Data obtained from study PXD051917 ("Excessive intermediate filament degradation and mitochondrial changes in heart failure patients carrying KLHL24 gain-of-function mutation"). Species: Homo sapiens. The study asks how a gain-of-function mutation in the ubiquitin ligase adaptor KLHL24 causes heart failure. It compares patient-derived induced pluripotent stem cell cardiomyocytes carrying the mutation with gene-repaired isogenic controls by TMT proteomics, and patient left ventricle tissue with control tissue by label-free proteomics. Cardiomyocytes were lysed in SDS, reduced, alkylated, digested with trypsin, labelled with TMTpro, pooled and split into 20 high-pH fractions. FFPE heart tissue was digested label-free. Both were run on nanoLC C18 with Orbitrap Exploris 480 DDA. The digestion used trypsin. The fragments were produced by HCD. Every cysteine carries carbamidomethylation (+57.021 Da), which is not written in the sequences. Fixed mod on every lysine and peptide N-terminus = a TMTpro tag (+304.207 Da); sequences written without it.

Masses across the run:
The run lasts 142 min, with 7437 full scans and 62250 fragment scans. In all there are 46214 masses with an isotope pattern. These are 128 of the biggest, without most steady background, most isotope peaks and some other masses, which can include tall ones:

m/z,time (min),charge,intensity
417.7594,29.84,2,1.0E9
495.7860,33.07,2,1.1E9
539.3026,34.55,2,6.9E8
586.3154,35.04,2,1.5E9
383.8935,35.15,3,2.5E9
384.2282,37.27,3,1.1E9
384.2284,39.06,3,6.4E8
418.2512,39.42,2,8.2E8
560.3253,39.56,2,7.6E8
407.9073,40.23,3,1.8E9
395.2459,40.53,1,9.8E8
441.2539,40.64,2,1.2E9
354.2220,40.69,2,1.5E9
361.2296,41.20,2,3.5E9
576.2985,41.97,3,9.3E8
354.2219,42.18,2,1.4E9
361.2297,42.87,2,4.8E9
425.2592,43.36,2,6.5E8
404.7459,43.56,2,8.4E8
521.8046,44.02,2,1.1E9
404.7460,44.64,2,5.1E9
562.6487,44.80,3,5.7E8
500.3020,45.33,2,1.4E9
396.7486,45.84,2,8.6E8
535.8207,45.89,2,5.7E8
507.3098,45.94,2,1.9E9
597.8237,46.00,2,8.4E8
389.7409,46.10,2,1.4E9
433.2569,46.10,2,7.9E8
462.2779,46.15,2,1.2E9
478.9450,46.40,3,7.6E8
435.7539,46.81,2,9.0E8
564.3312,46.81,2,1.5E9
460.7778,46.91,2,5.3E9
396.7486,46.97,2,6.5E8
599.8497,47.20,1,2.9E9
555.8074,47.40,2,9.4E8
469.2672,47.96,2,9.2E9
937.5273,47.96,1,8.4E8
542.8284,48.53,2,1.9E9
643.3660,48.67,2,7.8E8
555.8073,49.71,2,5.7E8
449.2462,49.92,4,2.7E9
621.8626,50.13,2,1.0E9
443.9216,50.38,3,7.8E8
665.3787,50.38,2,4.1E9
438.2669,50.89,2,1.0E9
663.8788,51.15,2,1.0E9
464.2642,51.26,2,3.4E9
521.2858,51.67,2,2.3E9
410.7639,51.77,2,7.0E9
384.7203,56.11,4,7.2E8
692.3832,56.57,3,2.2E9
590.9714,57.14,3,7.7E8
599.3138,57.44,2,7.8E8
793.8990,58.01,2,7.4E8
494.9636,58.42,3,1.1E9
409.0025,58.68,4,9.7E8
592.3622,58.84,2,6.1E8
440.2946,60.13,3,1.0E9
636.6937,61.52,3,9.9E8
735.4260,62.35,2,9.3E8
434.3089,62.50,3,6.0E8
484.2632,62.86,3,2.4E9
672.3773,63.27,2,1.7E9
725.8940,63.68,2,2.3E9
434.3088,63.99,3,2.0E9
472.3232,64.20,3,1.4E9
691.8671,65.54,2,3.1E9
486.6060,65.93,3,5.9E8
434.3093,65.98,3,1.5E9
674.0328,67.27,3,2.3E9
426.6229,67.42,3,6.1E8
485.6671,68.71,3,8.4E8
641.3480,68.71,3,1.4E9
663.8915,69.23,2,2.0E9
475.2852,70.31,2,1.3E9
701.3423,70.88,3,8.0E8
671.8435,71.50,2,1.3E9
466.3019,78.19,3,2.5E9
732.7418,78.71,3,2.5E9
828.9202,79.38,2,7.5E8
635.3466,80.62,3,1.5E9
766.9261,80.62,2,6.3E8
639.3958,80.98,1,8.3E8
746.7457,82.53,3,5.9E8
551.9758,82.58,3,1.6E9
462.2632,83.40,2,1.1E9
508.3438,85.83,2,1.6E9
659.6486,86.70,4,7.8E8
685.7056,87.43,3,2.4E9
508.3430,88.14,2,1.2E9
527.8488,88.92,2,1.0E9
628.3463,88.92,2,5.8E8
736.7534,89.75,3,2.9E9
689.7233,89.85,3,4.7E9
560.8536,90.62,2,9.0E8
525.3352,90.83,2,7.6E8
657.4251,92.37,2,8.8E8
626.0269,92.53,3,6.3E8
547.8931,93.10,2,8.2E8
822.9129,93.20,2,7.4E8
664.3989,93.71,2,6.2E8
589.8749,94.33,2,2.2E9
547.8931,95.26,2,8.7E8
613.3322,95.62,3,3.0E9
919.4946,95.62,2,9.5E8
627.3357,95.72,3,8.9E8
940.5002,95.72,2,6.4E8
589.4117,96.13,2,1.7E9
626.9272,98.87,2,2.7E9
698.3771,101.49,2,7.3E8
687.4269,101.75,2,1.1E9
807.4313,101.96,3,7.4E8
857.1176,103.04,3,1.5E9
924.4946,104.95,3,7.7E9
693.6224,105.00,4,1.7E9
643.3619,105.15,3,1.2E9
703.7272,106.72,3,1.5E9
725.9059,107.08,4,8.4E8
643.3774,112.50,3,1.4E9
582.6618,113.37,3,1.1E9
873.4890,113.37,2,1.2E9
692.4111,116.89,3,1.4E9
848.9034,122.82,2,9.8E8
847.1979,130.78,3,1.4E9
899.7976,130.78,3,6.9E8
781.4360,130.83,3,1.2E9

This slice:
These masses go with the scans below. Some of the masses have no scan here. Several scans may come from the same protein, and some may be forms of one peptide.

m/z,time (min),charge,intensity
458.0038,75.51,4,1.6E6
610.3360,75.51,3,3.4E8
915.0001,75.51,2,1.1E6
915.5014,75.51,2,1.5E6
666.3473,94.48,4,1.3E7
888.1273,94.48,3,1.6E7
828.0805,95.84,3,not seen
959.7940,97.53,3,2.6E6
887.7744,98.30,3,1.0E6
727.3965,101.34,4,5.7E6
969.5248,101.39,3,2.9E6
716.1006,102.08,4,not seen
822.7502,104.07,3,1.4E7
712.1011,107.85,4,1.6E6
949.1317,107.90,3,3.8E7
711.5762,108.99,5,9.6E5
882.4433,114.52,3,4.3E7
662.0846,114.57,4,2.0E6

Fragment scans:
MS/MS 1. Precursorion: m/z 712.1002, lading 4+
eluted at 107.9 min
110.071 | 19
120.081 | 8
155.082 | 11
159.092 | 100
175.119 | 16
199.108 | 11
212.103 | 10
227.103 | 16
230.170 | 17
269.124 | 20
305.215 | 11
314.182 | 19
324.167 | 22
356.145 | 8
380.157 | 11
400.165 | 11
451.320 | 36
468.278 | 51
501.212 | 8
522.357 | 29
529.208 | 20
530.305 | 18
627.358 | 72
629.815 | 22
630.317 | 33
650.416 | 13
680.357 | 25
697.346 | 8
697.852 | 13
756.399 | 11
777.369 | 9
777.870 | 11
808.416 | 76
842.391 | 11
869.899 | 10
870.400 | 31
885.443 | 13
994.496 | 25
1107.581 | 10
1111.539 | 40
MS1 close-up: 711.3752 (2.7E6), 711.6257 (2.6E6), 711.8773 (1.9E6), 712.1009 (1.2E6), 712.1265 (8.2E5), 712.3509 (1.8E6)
Shortlist:
1. YPDQWIVPGGGMEPEEEPGGAAVR 0.90
Protein: Diphosphoinositol polyphosphate phosphohydrolase 2 (NUDT4, Q9NZJ9) (or a close relative)
Assigned peaks: 155.082: int(PG), 159.092: immonium W, 175.119: y1, 199.108: int(EP-CO), 212.103: int(PGG), 227.103: int(EP), 269.124: int(PGGG), 305.215: tag ion, 314.182: y7 2+, 356.145: int(EPE), 400.165: int(PGGGM), 468.278: b1, 529.208: int(PGGGME), 530.305: y6, 627.358: y7, 680.357: b3, 756.399: y8, 808.416: b4, 869.899: y18 2+, 885.443: y9, 994.496: b5, 1107.581: b6, 1111.539: y11

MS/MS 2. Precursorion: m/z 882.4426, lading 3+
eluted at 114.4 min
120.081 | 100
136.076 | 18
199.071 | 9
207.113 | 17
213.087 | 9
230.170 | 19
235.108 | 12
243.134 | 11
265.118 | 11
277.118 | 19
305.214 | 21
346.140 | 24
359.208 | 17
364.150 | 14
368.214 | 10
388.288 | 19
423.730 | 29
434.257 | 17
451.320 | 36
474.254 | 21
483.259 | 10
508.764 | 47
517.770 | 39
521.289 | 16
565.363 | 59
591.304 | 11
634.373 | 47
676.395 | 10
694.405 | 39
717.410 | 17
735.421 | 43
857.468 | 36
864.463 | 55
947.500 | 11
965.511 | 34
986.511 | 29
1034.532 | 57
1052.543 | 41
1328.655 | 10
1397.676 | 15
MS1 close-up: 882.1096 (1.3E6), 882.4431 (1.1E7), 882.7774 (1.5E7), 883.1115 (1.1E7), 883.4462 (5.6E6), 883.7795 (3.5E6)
Shortlist:
1. ESLTETSFESMIEYENK 0.99
Protein: Reticulon-4 (RTN4, Q9NQC3)
Assigned peaks: 120.081: immonium F, 136.076: immonium Y, 207.113: int(SF-CO), 235.108: int(SF), 243.134: int(IE), 277.118: int(FE), 305.214: tag ion, 346.140: int(SFE-H2O), 364.150: int(SFE), 434.257: b1, 451.320: y1, 521.289: b2, 565.363: y2, 634.373: b3, 676.395: y3-H2O, 694.405: y3, 717.410: b4-H2O, 735.421: b4, 857.468: y4, 864.463: b5, 947.500: b6-H2O, 965.511: b6, 986.511: y5, 1034.532: b7-H2O, 1052.543: b7, 1328.655: b9, 1397.676: b10-H2O

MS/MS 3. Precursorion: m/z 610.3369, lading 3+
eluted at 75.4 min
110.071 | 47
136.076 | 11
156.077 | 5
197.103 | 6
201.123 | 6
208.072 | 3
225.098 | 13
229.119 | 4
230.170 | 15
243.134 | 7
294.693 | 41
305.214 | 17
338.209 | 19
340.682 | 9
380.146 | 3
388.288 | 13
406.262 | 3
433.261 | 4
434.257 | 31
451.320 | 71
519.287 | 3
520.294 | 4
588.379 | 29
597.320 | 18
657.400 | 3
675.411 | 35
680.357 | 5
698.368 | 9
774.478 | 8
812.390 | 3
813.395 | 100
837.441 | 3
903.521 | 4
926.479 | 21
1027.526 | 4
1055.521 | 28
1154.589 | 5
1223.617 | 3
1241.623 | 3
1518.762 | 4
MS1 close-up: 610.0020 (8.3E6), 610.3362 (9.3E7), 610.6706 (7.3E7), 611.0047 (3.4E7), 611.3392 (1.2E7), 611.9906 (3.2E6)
Shortlist:
1. EYTDLEVSHK 0.99
Protein: Reticulon-4 (RTN4, Q9NQC3)
Assigned peaks: 110.071: immonium H, 136.076: immonium Y, 197.103: int(SH-CO), 201.123: int(DL-CO), 225.098: int(SH), 229.119: int(DL), 243.134: int(LE), 294.693: y2 2+, 305.214: tag ion, 338.209: y3 2+, 380.146: int(YTD), 406.262: a1, 434.257: b1, 451.320: y1, 588.379: y2, 597.320: b2, 657.400: y3-H2O, 675.411: y3, 680.357: b3-H2O, 698.368: b3, 774.478: y4, 813.395: b4, 903.521: y5, 926.479: b5, 1027.526: a6, 1055.521: b6, 1154.589: b7, 1223.617: b8-H2O, 1241.623: b8

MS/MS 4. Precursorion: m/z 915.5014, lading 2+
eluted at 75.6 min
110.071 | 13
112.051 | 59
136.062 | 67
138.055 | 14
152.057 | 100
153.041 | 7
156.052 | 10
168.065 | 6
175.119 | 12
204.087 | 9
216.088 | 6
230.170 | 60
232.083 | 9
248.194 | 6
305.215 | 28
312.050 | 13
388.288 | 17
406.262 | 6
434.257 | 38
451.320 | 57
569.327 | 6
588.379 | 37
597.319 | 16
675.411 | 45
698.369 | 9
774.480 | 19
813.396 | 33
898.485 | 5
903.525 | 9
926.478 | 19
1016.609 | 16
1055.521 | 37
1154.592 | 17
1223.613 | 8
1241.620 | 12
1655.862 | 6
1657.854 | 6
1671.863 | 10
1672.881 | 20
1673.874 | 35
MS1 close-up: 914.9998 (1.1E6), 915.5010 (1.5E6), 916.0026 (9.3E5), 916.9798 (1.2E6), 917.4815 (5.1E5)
Shortlist:
1. EYTDLEVSHK isolated at M+1 0.99
Protein: Reticulon-4 (RTN4, Q9NQC3)
Assigned peaks: 110.071: immonium H, 305.215: tag ion, 406.262: a1, 434.257: b1, 451.320: y1, 569.327: a2, 588.379: y2, 597.319: b2, 675.411: y3, 698.369: b3, 774.480: y4, 813.396: b4, 898.485: a5, 903.525: y5, 926.478: b5, 1016.609: y6, 1055.521: b6, 1154.592: b7, 1223.613: b8-H2O, 1241.620: b8

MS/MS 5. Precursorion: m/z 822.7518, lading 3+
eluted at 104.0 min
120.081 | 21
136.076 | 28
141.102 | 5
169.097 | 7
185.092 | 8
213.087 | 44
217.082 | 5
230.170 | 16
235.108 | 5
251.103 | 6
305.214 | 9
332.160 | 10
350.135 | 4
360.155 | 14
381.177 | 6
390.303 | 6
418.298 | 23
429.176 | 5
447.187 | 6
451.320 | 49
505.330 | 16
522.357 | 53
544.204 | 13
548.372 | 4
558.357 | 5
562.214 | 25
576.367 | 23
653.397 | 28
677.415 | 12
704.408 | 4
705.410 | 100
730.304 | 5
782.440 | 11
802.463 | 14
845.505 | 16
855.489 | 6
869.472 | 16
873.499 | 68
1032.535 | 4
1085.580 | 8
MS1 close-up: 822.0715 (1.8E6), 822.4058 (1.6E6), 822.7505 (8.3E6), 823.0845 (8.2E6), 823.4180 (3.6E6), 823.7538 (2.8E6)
Shortlist:
1. LSAEPAPDFSDYSEMAK 0.99
Protein: Reticulon-4 (RTN4, Q9NQC3)
Assigned peaks: 120.081: immonium F, 136.076: immonium Y, 141.102: int(PA-CO), 169.097: int(PA), 185.092: int(PD-CO), 213.087: int(PD), 217.082: int(SE), 235.108: int(FS), 251.103: int(YS), 305.214: tag ion, 350.135: int(DFS), 360.155: int(PDF), 381.177: int(PAPD), 390.303: a1, 418.298: b1, 447.187: int(PDFS), 451.320: y1, 505.330: b2, 522.357: y2, 548.372: a3, 558.357: b3-H2O, 562.214: int(PDFSD), 576.367: b3, 653.397: y3, 677.415: a4, 705.410: b4, 782.440: y4, 802.463: b5, 845.505: a6, 855.489: b6-H2O, 869.472: y5, 873.499: b6, 1032.535: y6, 1085.580: b8

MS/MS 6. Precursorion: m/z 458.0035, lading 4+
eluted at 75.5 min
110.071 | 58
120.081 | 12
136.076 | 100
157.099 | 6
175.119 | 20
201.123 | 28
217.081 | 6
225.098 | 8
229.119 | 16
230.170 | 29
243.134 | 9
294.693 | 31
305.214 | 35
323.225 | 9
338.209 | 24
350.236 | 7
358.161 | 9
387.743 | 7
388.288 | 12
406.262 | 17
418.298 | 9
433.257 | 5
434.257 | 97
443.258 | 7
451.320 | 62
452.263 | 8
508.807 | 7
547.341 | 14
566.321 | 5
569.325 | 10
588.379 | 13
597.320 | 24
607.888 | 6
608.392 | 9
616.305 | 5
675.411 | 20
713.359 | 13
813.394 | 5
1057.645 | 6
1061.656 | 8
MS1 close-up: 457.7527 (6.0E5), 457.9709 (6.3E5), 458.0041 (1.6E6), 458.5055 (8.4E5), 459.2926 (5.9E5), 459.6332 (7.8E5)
The same neutral mass as scan 3, in a different charge state and at about the same time. The peaks in common include that scan's b1, b2, b4, y1, y2, y2 2+, y3 and y3 2+.
Shortlist:
1. EYTDLEVSHK 0.99
Protein: Reticulon-4 (RTN4, Q9NQC3)
Assigned peaks: 110.071: immonium H, 136.076: immonium Y, 201.123: int(DL-CO), 217.081: int(TD), 225.098: int(SH), 229.119: int(DL), 243.134: int(LE), 294.693: y2 2+, 305.214: tag ion, 338.209: y3 2+, 358.161: int(DLE), 387.743: y4 2+, 406.262: a1, 434.257: b1, 443.258: y5-H2O 2+, 451.320: y1, 452.263: y5 2+, 508.807: y6 2+, 566.321: y7 2+, 569.325: a2, 588.379: y2, 597.320: b2, 675.411: y3, 813.394: b4

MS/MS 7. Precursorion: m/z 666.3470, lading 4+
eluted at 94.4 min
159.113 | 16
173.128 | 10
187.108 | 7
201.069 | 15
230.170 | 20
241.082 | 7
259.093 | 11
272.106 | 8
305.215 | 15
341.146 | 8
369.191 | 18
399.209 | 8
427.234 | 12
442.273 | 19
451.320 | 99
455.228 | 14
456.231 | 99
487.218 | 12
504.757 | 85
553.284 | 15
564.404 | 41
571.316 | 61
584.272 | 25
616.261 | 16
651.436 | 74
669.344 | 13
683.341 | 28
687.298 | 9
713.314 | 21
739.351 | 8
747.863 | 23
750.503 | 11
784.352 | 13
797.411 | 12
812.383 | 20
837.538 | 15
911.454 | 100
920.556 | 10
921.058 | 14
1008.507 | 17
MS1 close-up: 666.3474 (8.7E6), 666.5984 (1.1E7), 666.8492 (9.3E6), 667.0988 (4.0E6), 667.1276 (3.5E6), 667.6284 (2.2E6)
Shortlist:
1. HEPENPPPYEEAMSVSLK 0.99
Protein: Reticulon-4 (RTN4, Q9NQC3)
Assigned peaks: 159.113: int(SV-CO), 187.108: int(SV), 241.082: int(EE-H2O), 259.093: int(EE), 305.215: tag ion, 341.146: int(PEN), 399.209: b4 2+, 442.273: b1, 451.320: y1, 455.228: int(PPPY), 456.231: b5 2+, 487.218: int(PPYE), 504.757: b6 2+, 553.284: b7 2+, 564.404: y2, 571.316: b2, 584.272: int(PPPYE), 616.261: int(PPYEE), 651.436: y3, 683.341: b9 2+, 687.298: int(PPYEEA), 713.314: int(PPPYEE), 739.351: b10-NH3 2+, 747.863: b10 2+, 750.503: y4, 797.411: b4, 812.383: b11 2+, 837.538: y5, 911.454: b5, 1008.507: b6

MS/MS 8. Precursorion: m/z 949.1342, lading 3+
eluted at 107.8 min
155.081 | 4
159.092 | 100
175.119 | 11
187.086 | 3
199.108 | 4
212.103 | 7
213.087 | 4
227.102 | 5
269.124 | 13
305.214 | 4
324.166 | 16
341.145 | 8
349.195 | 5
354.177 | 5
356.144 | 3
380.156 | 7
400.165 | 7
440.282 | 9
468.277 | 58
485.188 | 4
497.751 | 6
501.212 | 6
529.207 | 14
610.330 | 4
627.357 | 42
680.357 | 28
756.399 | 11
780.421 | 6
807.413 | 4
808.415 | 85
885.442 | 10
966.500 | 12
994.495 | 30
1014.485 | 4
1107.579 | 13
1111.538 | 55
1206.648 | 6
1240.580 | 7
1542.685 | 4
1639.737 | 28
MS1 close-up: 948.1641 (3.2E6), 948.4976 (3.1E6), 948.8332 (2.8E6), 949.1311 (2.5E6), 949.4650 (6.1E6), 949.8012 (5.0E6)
Same neutral mass as scan 1, at another charge and at about the same time. The peaks in common include that scan's b4, b5, b6, y1, y7, y8, y9 and y11.
Shortlist:
1. YPDQWIVPGGGMEPEEEPGGAAVR 0.99
Protein: Diphosphoinositol polyphosphate phosphohydrolase 2 (NUDT4, Q9NZJ9) (or a close relative)
Assigned peaks: 155.081: int(PG), 159.092: immonium W, 175.119: y1, 199.108: int(EP-CO), 212.103: int(PGG), 213.087: int(PD), 227.102: int(EP), 269.124: int(PGGG), 305.214: tag ion, 341.145: int(PDQ), 354.177: int(PGGAA), 356.144: int(EPE), 400.165: int(PGGGM), 440.282: a1, 468.277: b1, 485.188: int(EPEE), 529.207: int(PGGGME), 610.330: y7-NH3, 627.357: y7, 680.357: b3, 756.399: y8, 780.421: a4, 808.415: b4, 885.442: y9, 966.500: a5, 994.495: b5, 1014.485: y10, 1107.579: b6, 1111.538: y11, 1206.648: b7, 1240.580: y12, 1542.685: y16, 1639.737: y17

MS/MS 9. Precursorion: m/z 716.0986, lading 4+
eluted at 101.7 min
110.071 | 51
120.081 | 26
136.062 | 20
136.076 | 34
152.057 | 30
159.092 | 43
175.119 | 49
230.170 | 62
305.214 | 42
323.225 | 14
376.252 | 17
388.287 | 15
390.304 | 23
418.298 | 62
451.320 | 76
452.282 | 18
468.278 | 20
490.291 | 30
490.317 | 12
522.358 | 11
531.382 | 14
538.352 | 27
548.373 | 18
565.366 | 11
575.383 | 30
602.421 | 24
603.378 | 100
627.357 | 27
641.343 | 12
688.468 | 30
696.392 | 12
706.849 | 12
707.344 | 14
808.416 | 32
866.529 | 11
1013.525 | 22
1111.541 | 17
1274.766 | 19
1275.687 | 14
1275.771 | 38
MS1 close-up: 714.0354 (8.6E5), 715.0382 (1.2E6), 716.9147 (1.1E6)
Compared with scan 8, this peptide measures about 15.98 Da heavier. Recurring here: that scan's b1, b4, y1, y7 and y11.
Shortlist:
1. YPDQWIVPGGGM[+15.9949]EPEEEPGGAAVR 0.55
Protein: Diphosphoinositol polyphosphate phosphohydrolase 2 (NUDT4, Q9NZJ9) (or a close relative), if the peptide is right
Assigned peaks: 136.076: immonium Y, 159.092: immonium W, 175.119: y1, 305.214: tag ion, 468.278: b1, 627.357: y7, 808.416: b4, 1111.541: y11

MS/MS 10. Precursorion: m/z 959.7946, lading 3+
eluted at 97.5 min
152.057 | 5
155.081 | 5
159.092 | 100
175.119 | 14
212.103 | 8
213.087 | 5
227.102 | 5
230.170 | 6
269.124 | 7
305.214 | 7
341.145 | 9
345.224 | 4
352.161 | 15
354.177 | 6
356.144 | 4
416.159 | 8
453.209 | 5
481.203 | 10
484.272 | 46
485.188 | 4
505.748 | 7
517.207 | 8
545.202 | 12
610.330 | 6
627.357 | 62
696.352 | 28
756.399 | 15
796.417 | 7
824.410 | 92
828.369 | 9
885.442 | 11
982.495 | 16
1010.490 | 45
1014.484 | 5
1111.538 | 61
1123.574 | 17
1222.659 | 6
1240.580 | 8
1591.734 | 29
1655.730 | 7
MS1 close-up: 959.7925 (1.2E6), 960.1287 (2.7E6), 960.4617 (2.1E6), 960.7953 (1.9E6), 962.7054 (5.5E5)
Shortlist:
1. YP[+15.9949]DQWIVP[+15.9949]GGGMEPEEEPGGAAVR 0.45
2. YP[+15.9949]DQWIVPGGGM[+15.9949]EPEEEPGGAAVR 0.05
Protein: Diphosphoinositol polyphosphate phosphohydrolase 2 (NUDT4, Q9NZJ9) (or a close relative), if the peptide is right
Assigned peaks for the first candidate: 155.081: int(PG), 159.092: immonium W, 175.119: y1, 212.103: int(PGG), 227.102: int(EP), 305.214: tag ion, 341.145: int(EPGG), 345.224: y3, 354.177: int(PGGAA), 356.144: int(EPE), 416.159: int(P[+15.9949]GGGM), 485.188: int(EPEE), 545.202: int(P[+15.9949]GGGME), 610.330: y7-NH3, 627.357: y7, 696.352: b3, 756.399: y8, 796.417: a4, 824.410: b4, 828.369: y17 2+, 885.442: y9, 982.495: a5, 1010.490: b5, 1014.484: y10, 1111.538: y11, 1123.574: b6, 1240.580: y12, 1655.730: y17

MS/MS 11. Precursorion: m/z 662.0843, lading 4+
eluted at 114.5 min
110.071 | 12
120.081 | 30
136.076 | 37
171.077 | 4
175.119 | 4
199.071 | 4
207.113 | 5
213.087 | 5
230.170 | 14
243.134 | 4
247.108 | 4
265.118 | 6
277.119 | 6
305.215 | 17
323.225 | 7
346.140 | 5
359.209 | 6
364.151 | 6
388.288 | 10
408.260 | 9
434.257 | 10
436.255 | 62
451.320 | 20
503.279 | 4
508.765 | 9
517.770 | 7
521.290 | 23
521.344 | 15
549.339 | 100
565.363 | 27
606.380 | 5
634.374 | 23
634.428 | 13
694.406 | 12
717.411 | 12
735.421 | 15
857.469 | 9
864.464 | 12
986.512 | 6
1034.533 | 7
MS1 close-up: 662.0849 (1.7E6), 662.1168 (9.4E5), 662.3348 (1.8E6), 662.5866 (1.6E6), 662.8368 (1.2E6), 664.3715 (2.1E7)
The same neutral mass as scan 2, at another charge and at about the same time. Shared peaks include scan 2's b3, b4, b5, y1, y2, y3, y4 and y5.
Shortlist:
1. ESLTETSFESMIEYENK 0.99
Protein: Reticulon-4 (RTN4, Q9NQC3)
Assigned peaks: 120.081: immonium F, 136.076: immonium Y, 243.134: int(IE), 277.119: int(FE), 305.215: tag ion, 346.140: int(SFE-H2O), 364.151: int(SFE), 434.257: b1, 451.320: y1, 503.279: b2-H2O, 521.290: b2, 565.363: y2, 606.380: a3, 634.374: b3, 694.406: y3, 717.411: b4-H2O, 735.421: b4, 857.469: y4, 864.464: b5, 986.512: y5, 1034.533: b7-H2O

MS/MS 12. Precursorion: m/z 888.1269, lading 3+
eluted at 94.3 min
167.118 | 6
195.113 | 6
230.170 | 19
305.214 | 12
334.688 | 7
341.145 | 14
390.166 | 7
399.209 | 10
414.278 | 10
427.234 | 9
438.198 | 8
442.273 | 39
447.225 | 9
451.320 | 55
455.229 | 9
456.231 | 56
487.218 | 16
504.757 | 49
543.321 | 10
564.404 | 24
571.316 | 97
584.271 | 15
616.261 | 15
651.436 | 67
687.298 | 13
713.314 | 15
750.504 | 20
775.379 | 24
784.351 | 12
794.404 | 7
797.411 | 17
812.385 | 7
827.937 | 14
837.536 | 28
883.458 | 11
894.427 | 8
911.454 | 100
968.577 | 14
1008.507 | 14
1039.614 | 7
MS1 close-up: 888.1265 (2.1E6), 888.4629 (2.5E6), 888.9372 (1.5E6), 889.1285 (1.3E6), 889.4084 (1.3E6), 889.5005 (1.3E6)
Same neutral mass as scan 7, at another charge and at about the same time. Recurring here: scan 7's b6, b6 2+, b11 2+, y1, y2, y3, y4 and y5.
Shortlist:
1. HEPENPPPYEEAMSVSLK 0.99
Protein: Reticulon-4 (RTN4, Q9NQC3)
Assigned peaks: 167.118: int(PP-CO), 195.113: int(PP), 305.214: tag ion, 334.688: b3 2+, 341.145: int(PEN), 390.166: int(PYE), 399.209: b4 2+, 414.278: a1, 438.198: int(PENP), 442.273: b1, 447.225: b5-H2O 2+, 451.320: y1, 455.229: int(PPPY), 456.231: b5 2+, 487.218: int(PPYE), 504.757: b6 2+, 543.321: a2, 564.404: y2, 571.316: b2, 584.271: int(PPPYE), 616.261: int(PPYEE), 651.436: y3, 687.298: int(PPYEEA), 713.314: int(PPPYEE), 750.504: y4, 797.411: b4, 812.385: b11 2+, 827.937: y12 2+, 837.536: y5, 883.458: a5, 894.427: b5-NH3, 911.454: b5, 968.577: y6, 1008.507: b6, 1039.614: y7

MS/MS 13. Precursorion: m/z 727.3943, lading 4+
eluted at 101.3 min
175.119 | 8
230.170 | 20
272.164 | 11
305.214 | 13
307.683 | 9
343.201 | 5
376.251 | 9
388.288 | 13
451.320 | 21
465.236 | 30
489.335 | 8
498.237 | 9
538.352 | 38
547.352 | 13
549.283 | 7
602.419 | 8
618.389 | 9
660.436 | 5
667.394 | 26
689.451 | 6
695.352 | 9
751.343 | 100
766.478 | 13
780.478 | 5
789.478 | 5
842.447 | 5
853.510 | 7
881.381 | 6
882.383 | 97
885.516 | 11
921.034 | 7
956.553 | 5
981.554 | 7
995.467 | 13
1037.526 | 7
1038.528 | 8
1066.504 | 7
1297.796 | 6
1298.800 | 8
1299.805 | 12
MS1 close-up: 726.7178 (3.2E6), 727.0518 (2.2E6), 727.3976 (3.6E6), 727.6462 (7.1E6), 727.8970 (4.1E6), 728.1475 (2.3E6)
Shortlist:
1. EDSDMLAAGGKIESNLESK 0.99
Protein: Reticulon-4 (RTN4, Q9NQC3)
Assigned peaks: 305.214: tag ion, 451.320: y1, 538.352: y2, 547.352: int(GGK), 549.283: b2, 618.389: int(AGGK), 660.436: int(GGKI), 667.394: y3, 751.343: b4, 780.478: y4, 842.447: b11 2+, 882.383: b5, 885.516: y11 2+, 921.034: y12 2+, 956.553: y13 2+, 981.554: y6, 995.467: b6, 1066.504: b7

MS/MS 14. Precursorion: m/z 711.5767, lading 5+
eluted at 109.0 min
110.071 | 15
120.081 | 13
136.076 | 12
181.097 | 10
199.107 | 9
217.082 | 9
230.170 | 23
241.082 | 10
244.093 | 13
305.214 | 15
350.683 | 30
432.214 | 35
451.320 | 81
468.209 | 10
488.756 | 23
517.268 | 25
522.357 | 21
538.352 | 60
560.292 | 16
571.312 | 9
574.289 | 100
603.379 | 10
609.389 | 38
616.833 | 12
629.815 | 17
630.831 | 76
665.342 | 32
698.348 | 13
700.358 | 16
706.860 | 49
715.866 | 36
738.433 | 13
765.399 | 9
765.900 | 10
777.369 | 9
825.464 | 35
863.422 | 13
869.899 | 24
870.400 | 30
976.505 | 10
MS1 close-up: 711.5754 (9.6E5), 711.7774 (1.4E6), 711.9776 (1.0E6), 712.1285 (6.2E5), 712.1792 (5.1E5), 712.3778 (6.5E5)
Shortlist:
1. EHEYLGNLSTVLPTEGTLQENVSEASK 0.90
Protein: Reticulon-4 (RTN4, Q9NQC3)
Assigned peaks: 110.071: immonium H, 136.076: immonium Y, 181.097: int(PT-H2O), 199.107: int(PT), 217.082: int(SE), 244.093: int(EN), 305.214: tag ion, 350.683: b3 2+, 432.214: b4 2+, 451.320: y1, 488.756: b5 2+, 517.268: b6 2+, 538.352: y2, 571.312: b2, 574.289: b7 2+, 609.389: y3, 630.831: b8 2+, 665.342: b9-H2O 2+, 700.358: b3, 715.866: b10-H2O 2+, 738.433: y4, 765.399: b11-H2O 2+, 765.900: b11-H2O 2+ 13C, 825.464: y5, 863.422: b4, 976.505: b5

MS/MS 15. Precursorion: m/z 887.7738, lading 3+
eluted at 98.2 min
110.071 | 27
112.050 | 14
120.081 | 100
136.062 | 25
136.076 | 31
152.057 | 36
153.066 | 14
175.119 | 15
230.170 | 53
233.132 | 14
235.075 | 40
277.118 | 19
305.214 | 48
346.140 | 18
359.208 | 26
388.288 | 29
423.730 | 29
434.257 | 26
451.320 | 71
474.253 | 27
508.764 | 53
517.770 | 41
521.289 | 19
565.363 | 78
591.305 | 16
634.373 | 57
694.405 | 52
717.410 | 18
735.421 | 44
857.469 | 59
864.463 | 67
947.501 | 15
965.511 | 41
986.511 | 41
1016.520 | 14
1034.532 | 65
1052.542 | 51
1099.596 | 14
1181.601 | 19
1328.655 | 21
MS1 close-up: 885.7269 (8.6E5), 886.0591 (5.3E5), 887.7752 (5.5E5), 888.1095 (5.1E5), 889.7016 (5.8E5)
Compared with scan 11, the neutral mass is about 15.99 Da heavier. Recurring here: that scan's b3, b4, b5, y1, y2, y3, y4 and y5.
Shortlist:
1. ESLTETSFESM[+15.9949]IEYENK 0.99
Protein: Reticulon-4 (RTN4, Q9NQC3)
Assigned peaks: 120.081: immonium F, 136.076: immonium Y, 235.075: int(SM[+15.9949]), 277.118: int(FE), 305.214: tag ion, 434.257: b1, 451.320: y1, 521.289: b2, 565.363: y2, 634.373: b3, 694.405: y3, 717.410: b4-H2O, 735.421: b4, 857.469: y4, 864.463: b5, 947.501: b6-H2O, 965.511: b6, 986.511: y5, 1034.532: b7-H2O, 1052.542: b7, 1099.596: y6, 1181.601: b8-H2O, 1328.655: b9

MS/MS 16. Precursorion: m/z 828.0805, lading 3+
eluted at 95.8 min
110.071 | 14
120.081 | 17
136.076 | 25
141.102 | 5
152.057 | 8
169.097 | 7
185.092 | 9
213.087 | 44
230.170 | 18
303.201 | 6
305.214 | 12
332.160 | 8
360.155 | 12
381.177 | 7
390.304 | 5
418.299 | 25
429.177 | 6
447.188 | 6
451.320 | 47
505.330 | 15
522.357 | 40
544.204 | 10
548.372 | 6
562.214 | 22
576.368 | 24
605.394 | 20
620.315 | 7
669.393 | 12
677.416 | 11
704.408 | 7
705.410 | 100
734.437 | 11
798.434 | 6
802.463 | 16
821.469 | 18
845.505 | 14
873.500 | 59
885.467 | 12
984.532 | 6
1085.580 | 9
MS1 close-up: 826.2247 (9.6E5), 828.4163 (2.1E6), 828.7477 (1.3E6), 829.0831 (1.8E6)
Compared with scan 5, this peptide measures about 15.99 Da heavier. Shared peaks include scan 5's b2, b3, b4, b5, b6, b8, y1 and y2. Moved by the same mass: scan 5's y3 to 669.393, y4 to 798.434, y5 to 885.467.
Shortlist:
1. LSAEPAPDFSDYSEM[+15.9949]AK 0.99
Protein: Reticulon-4 (RTN4, Q9NQC3)
Assigned peaks: 120.081: immonium F, 136.076: immonium Y, 141.102: int(PA-CO), 169.097: int(PA), 185.092: int(PD-CO), 213.087: int(PD), 305.214: tag ion, 360.155: int(PDF), 381.177: int(PAPD), 390.304: a1, 418.299: b1, 447.188: int(PDFS), 451.320: y1, 505.330: b2, 522.357: y2, 548.372: a3, 562.214: int(PDFSD), 576.368: b3, 605.394: y3-CH4SO, 669.393: y3, 677.416: a4, 705.410: b4, 734.437: y4-CH4SO, 798.434: y4, 802.463: b5, 821.469: y5-CH4SO, 845.505: a6, 873.500: b6, 885.467: y5, 984.532: y6-CH4SO, 1085.580: b8

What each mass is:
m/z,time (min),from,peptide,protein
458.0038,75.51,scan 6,EYTDLEVSHK,RTN4
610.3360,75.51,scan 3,EYTDLEVSHK,RTN4
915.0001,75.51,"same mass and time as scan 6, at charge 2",EYTDLEVSHK,RTN4
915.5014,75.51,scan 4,EYTDLEVSHK isolated at M+1,RTN4
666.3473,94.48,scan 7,HEPENPPPYEEAMSVSLK,RTN4
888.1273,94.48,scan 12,HEPENPPPYEEAMSVSLK,RTN4
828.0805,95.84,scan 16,LSAEPAPDFSDYSEM[+15.9949]AK,RTN4
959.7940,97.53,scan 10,YP[+15.9949]DQWIVP[+15.9949]GGGMEPEEEPGGAAVR (only a guess),"NUDT4 (or a close relative), if the peptide is right"
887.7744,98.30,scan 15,ESLTETSFESM[+15.9949]IEYENK,RTN4
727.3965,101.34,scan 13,EDSDMLAAGGKIESNLESK,RTN4
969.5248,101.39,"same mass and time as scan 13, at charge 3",EDSDMLAAGGKIESNLESK,RTN4
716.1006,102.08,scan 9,YPDQWIVPGGGM[+15.9949]EPEEEPGGAAVR (uncertain),"NUDT4 (or a close relative), if the peptide is right"
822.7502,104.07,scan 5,LSAEPAPDFSDYSEMAK,RTN4
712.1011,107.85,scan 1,YPDQWIVPGGGMEPEEEPGGAAVR,NUDT4 (or a close relative)
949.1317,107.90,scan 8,YPDQWIVPGGGMEPEEEPGGAAVR,NUDT4 (or a close relative)
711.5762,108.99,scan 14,EHEYLGNLSTVLPTEGTLQENVSEASK,RTN4
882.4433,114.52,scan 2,ESLTETSFESMIEYENK,RTN4
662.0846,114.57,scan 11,ESLTETSFESMIEYENK,RTN4

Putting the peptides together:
- Scans 2, 3, 4, 5, 6, 7, 11, 12, 13, 14, 15 and 16: 6 peptides of Reticulon-4 (RTN4, Q9NQC3). These scans cover residues 248-274, 401-419, 651-668, 707-723, 769-785 and 888-897 of its 1192 residues.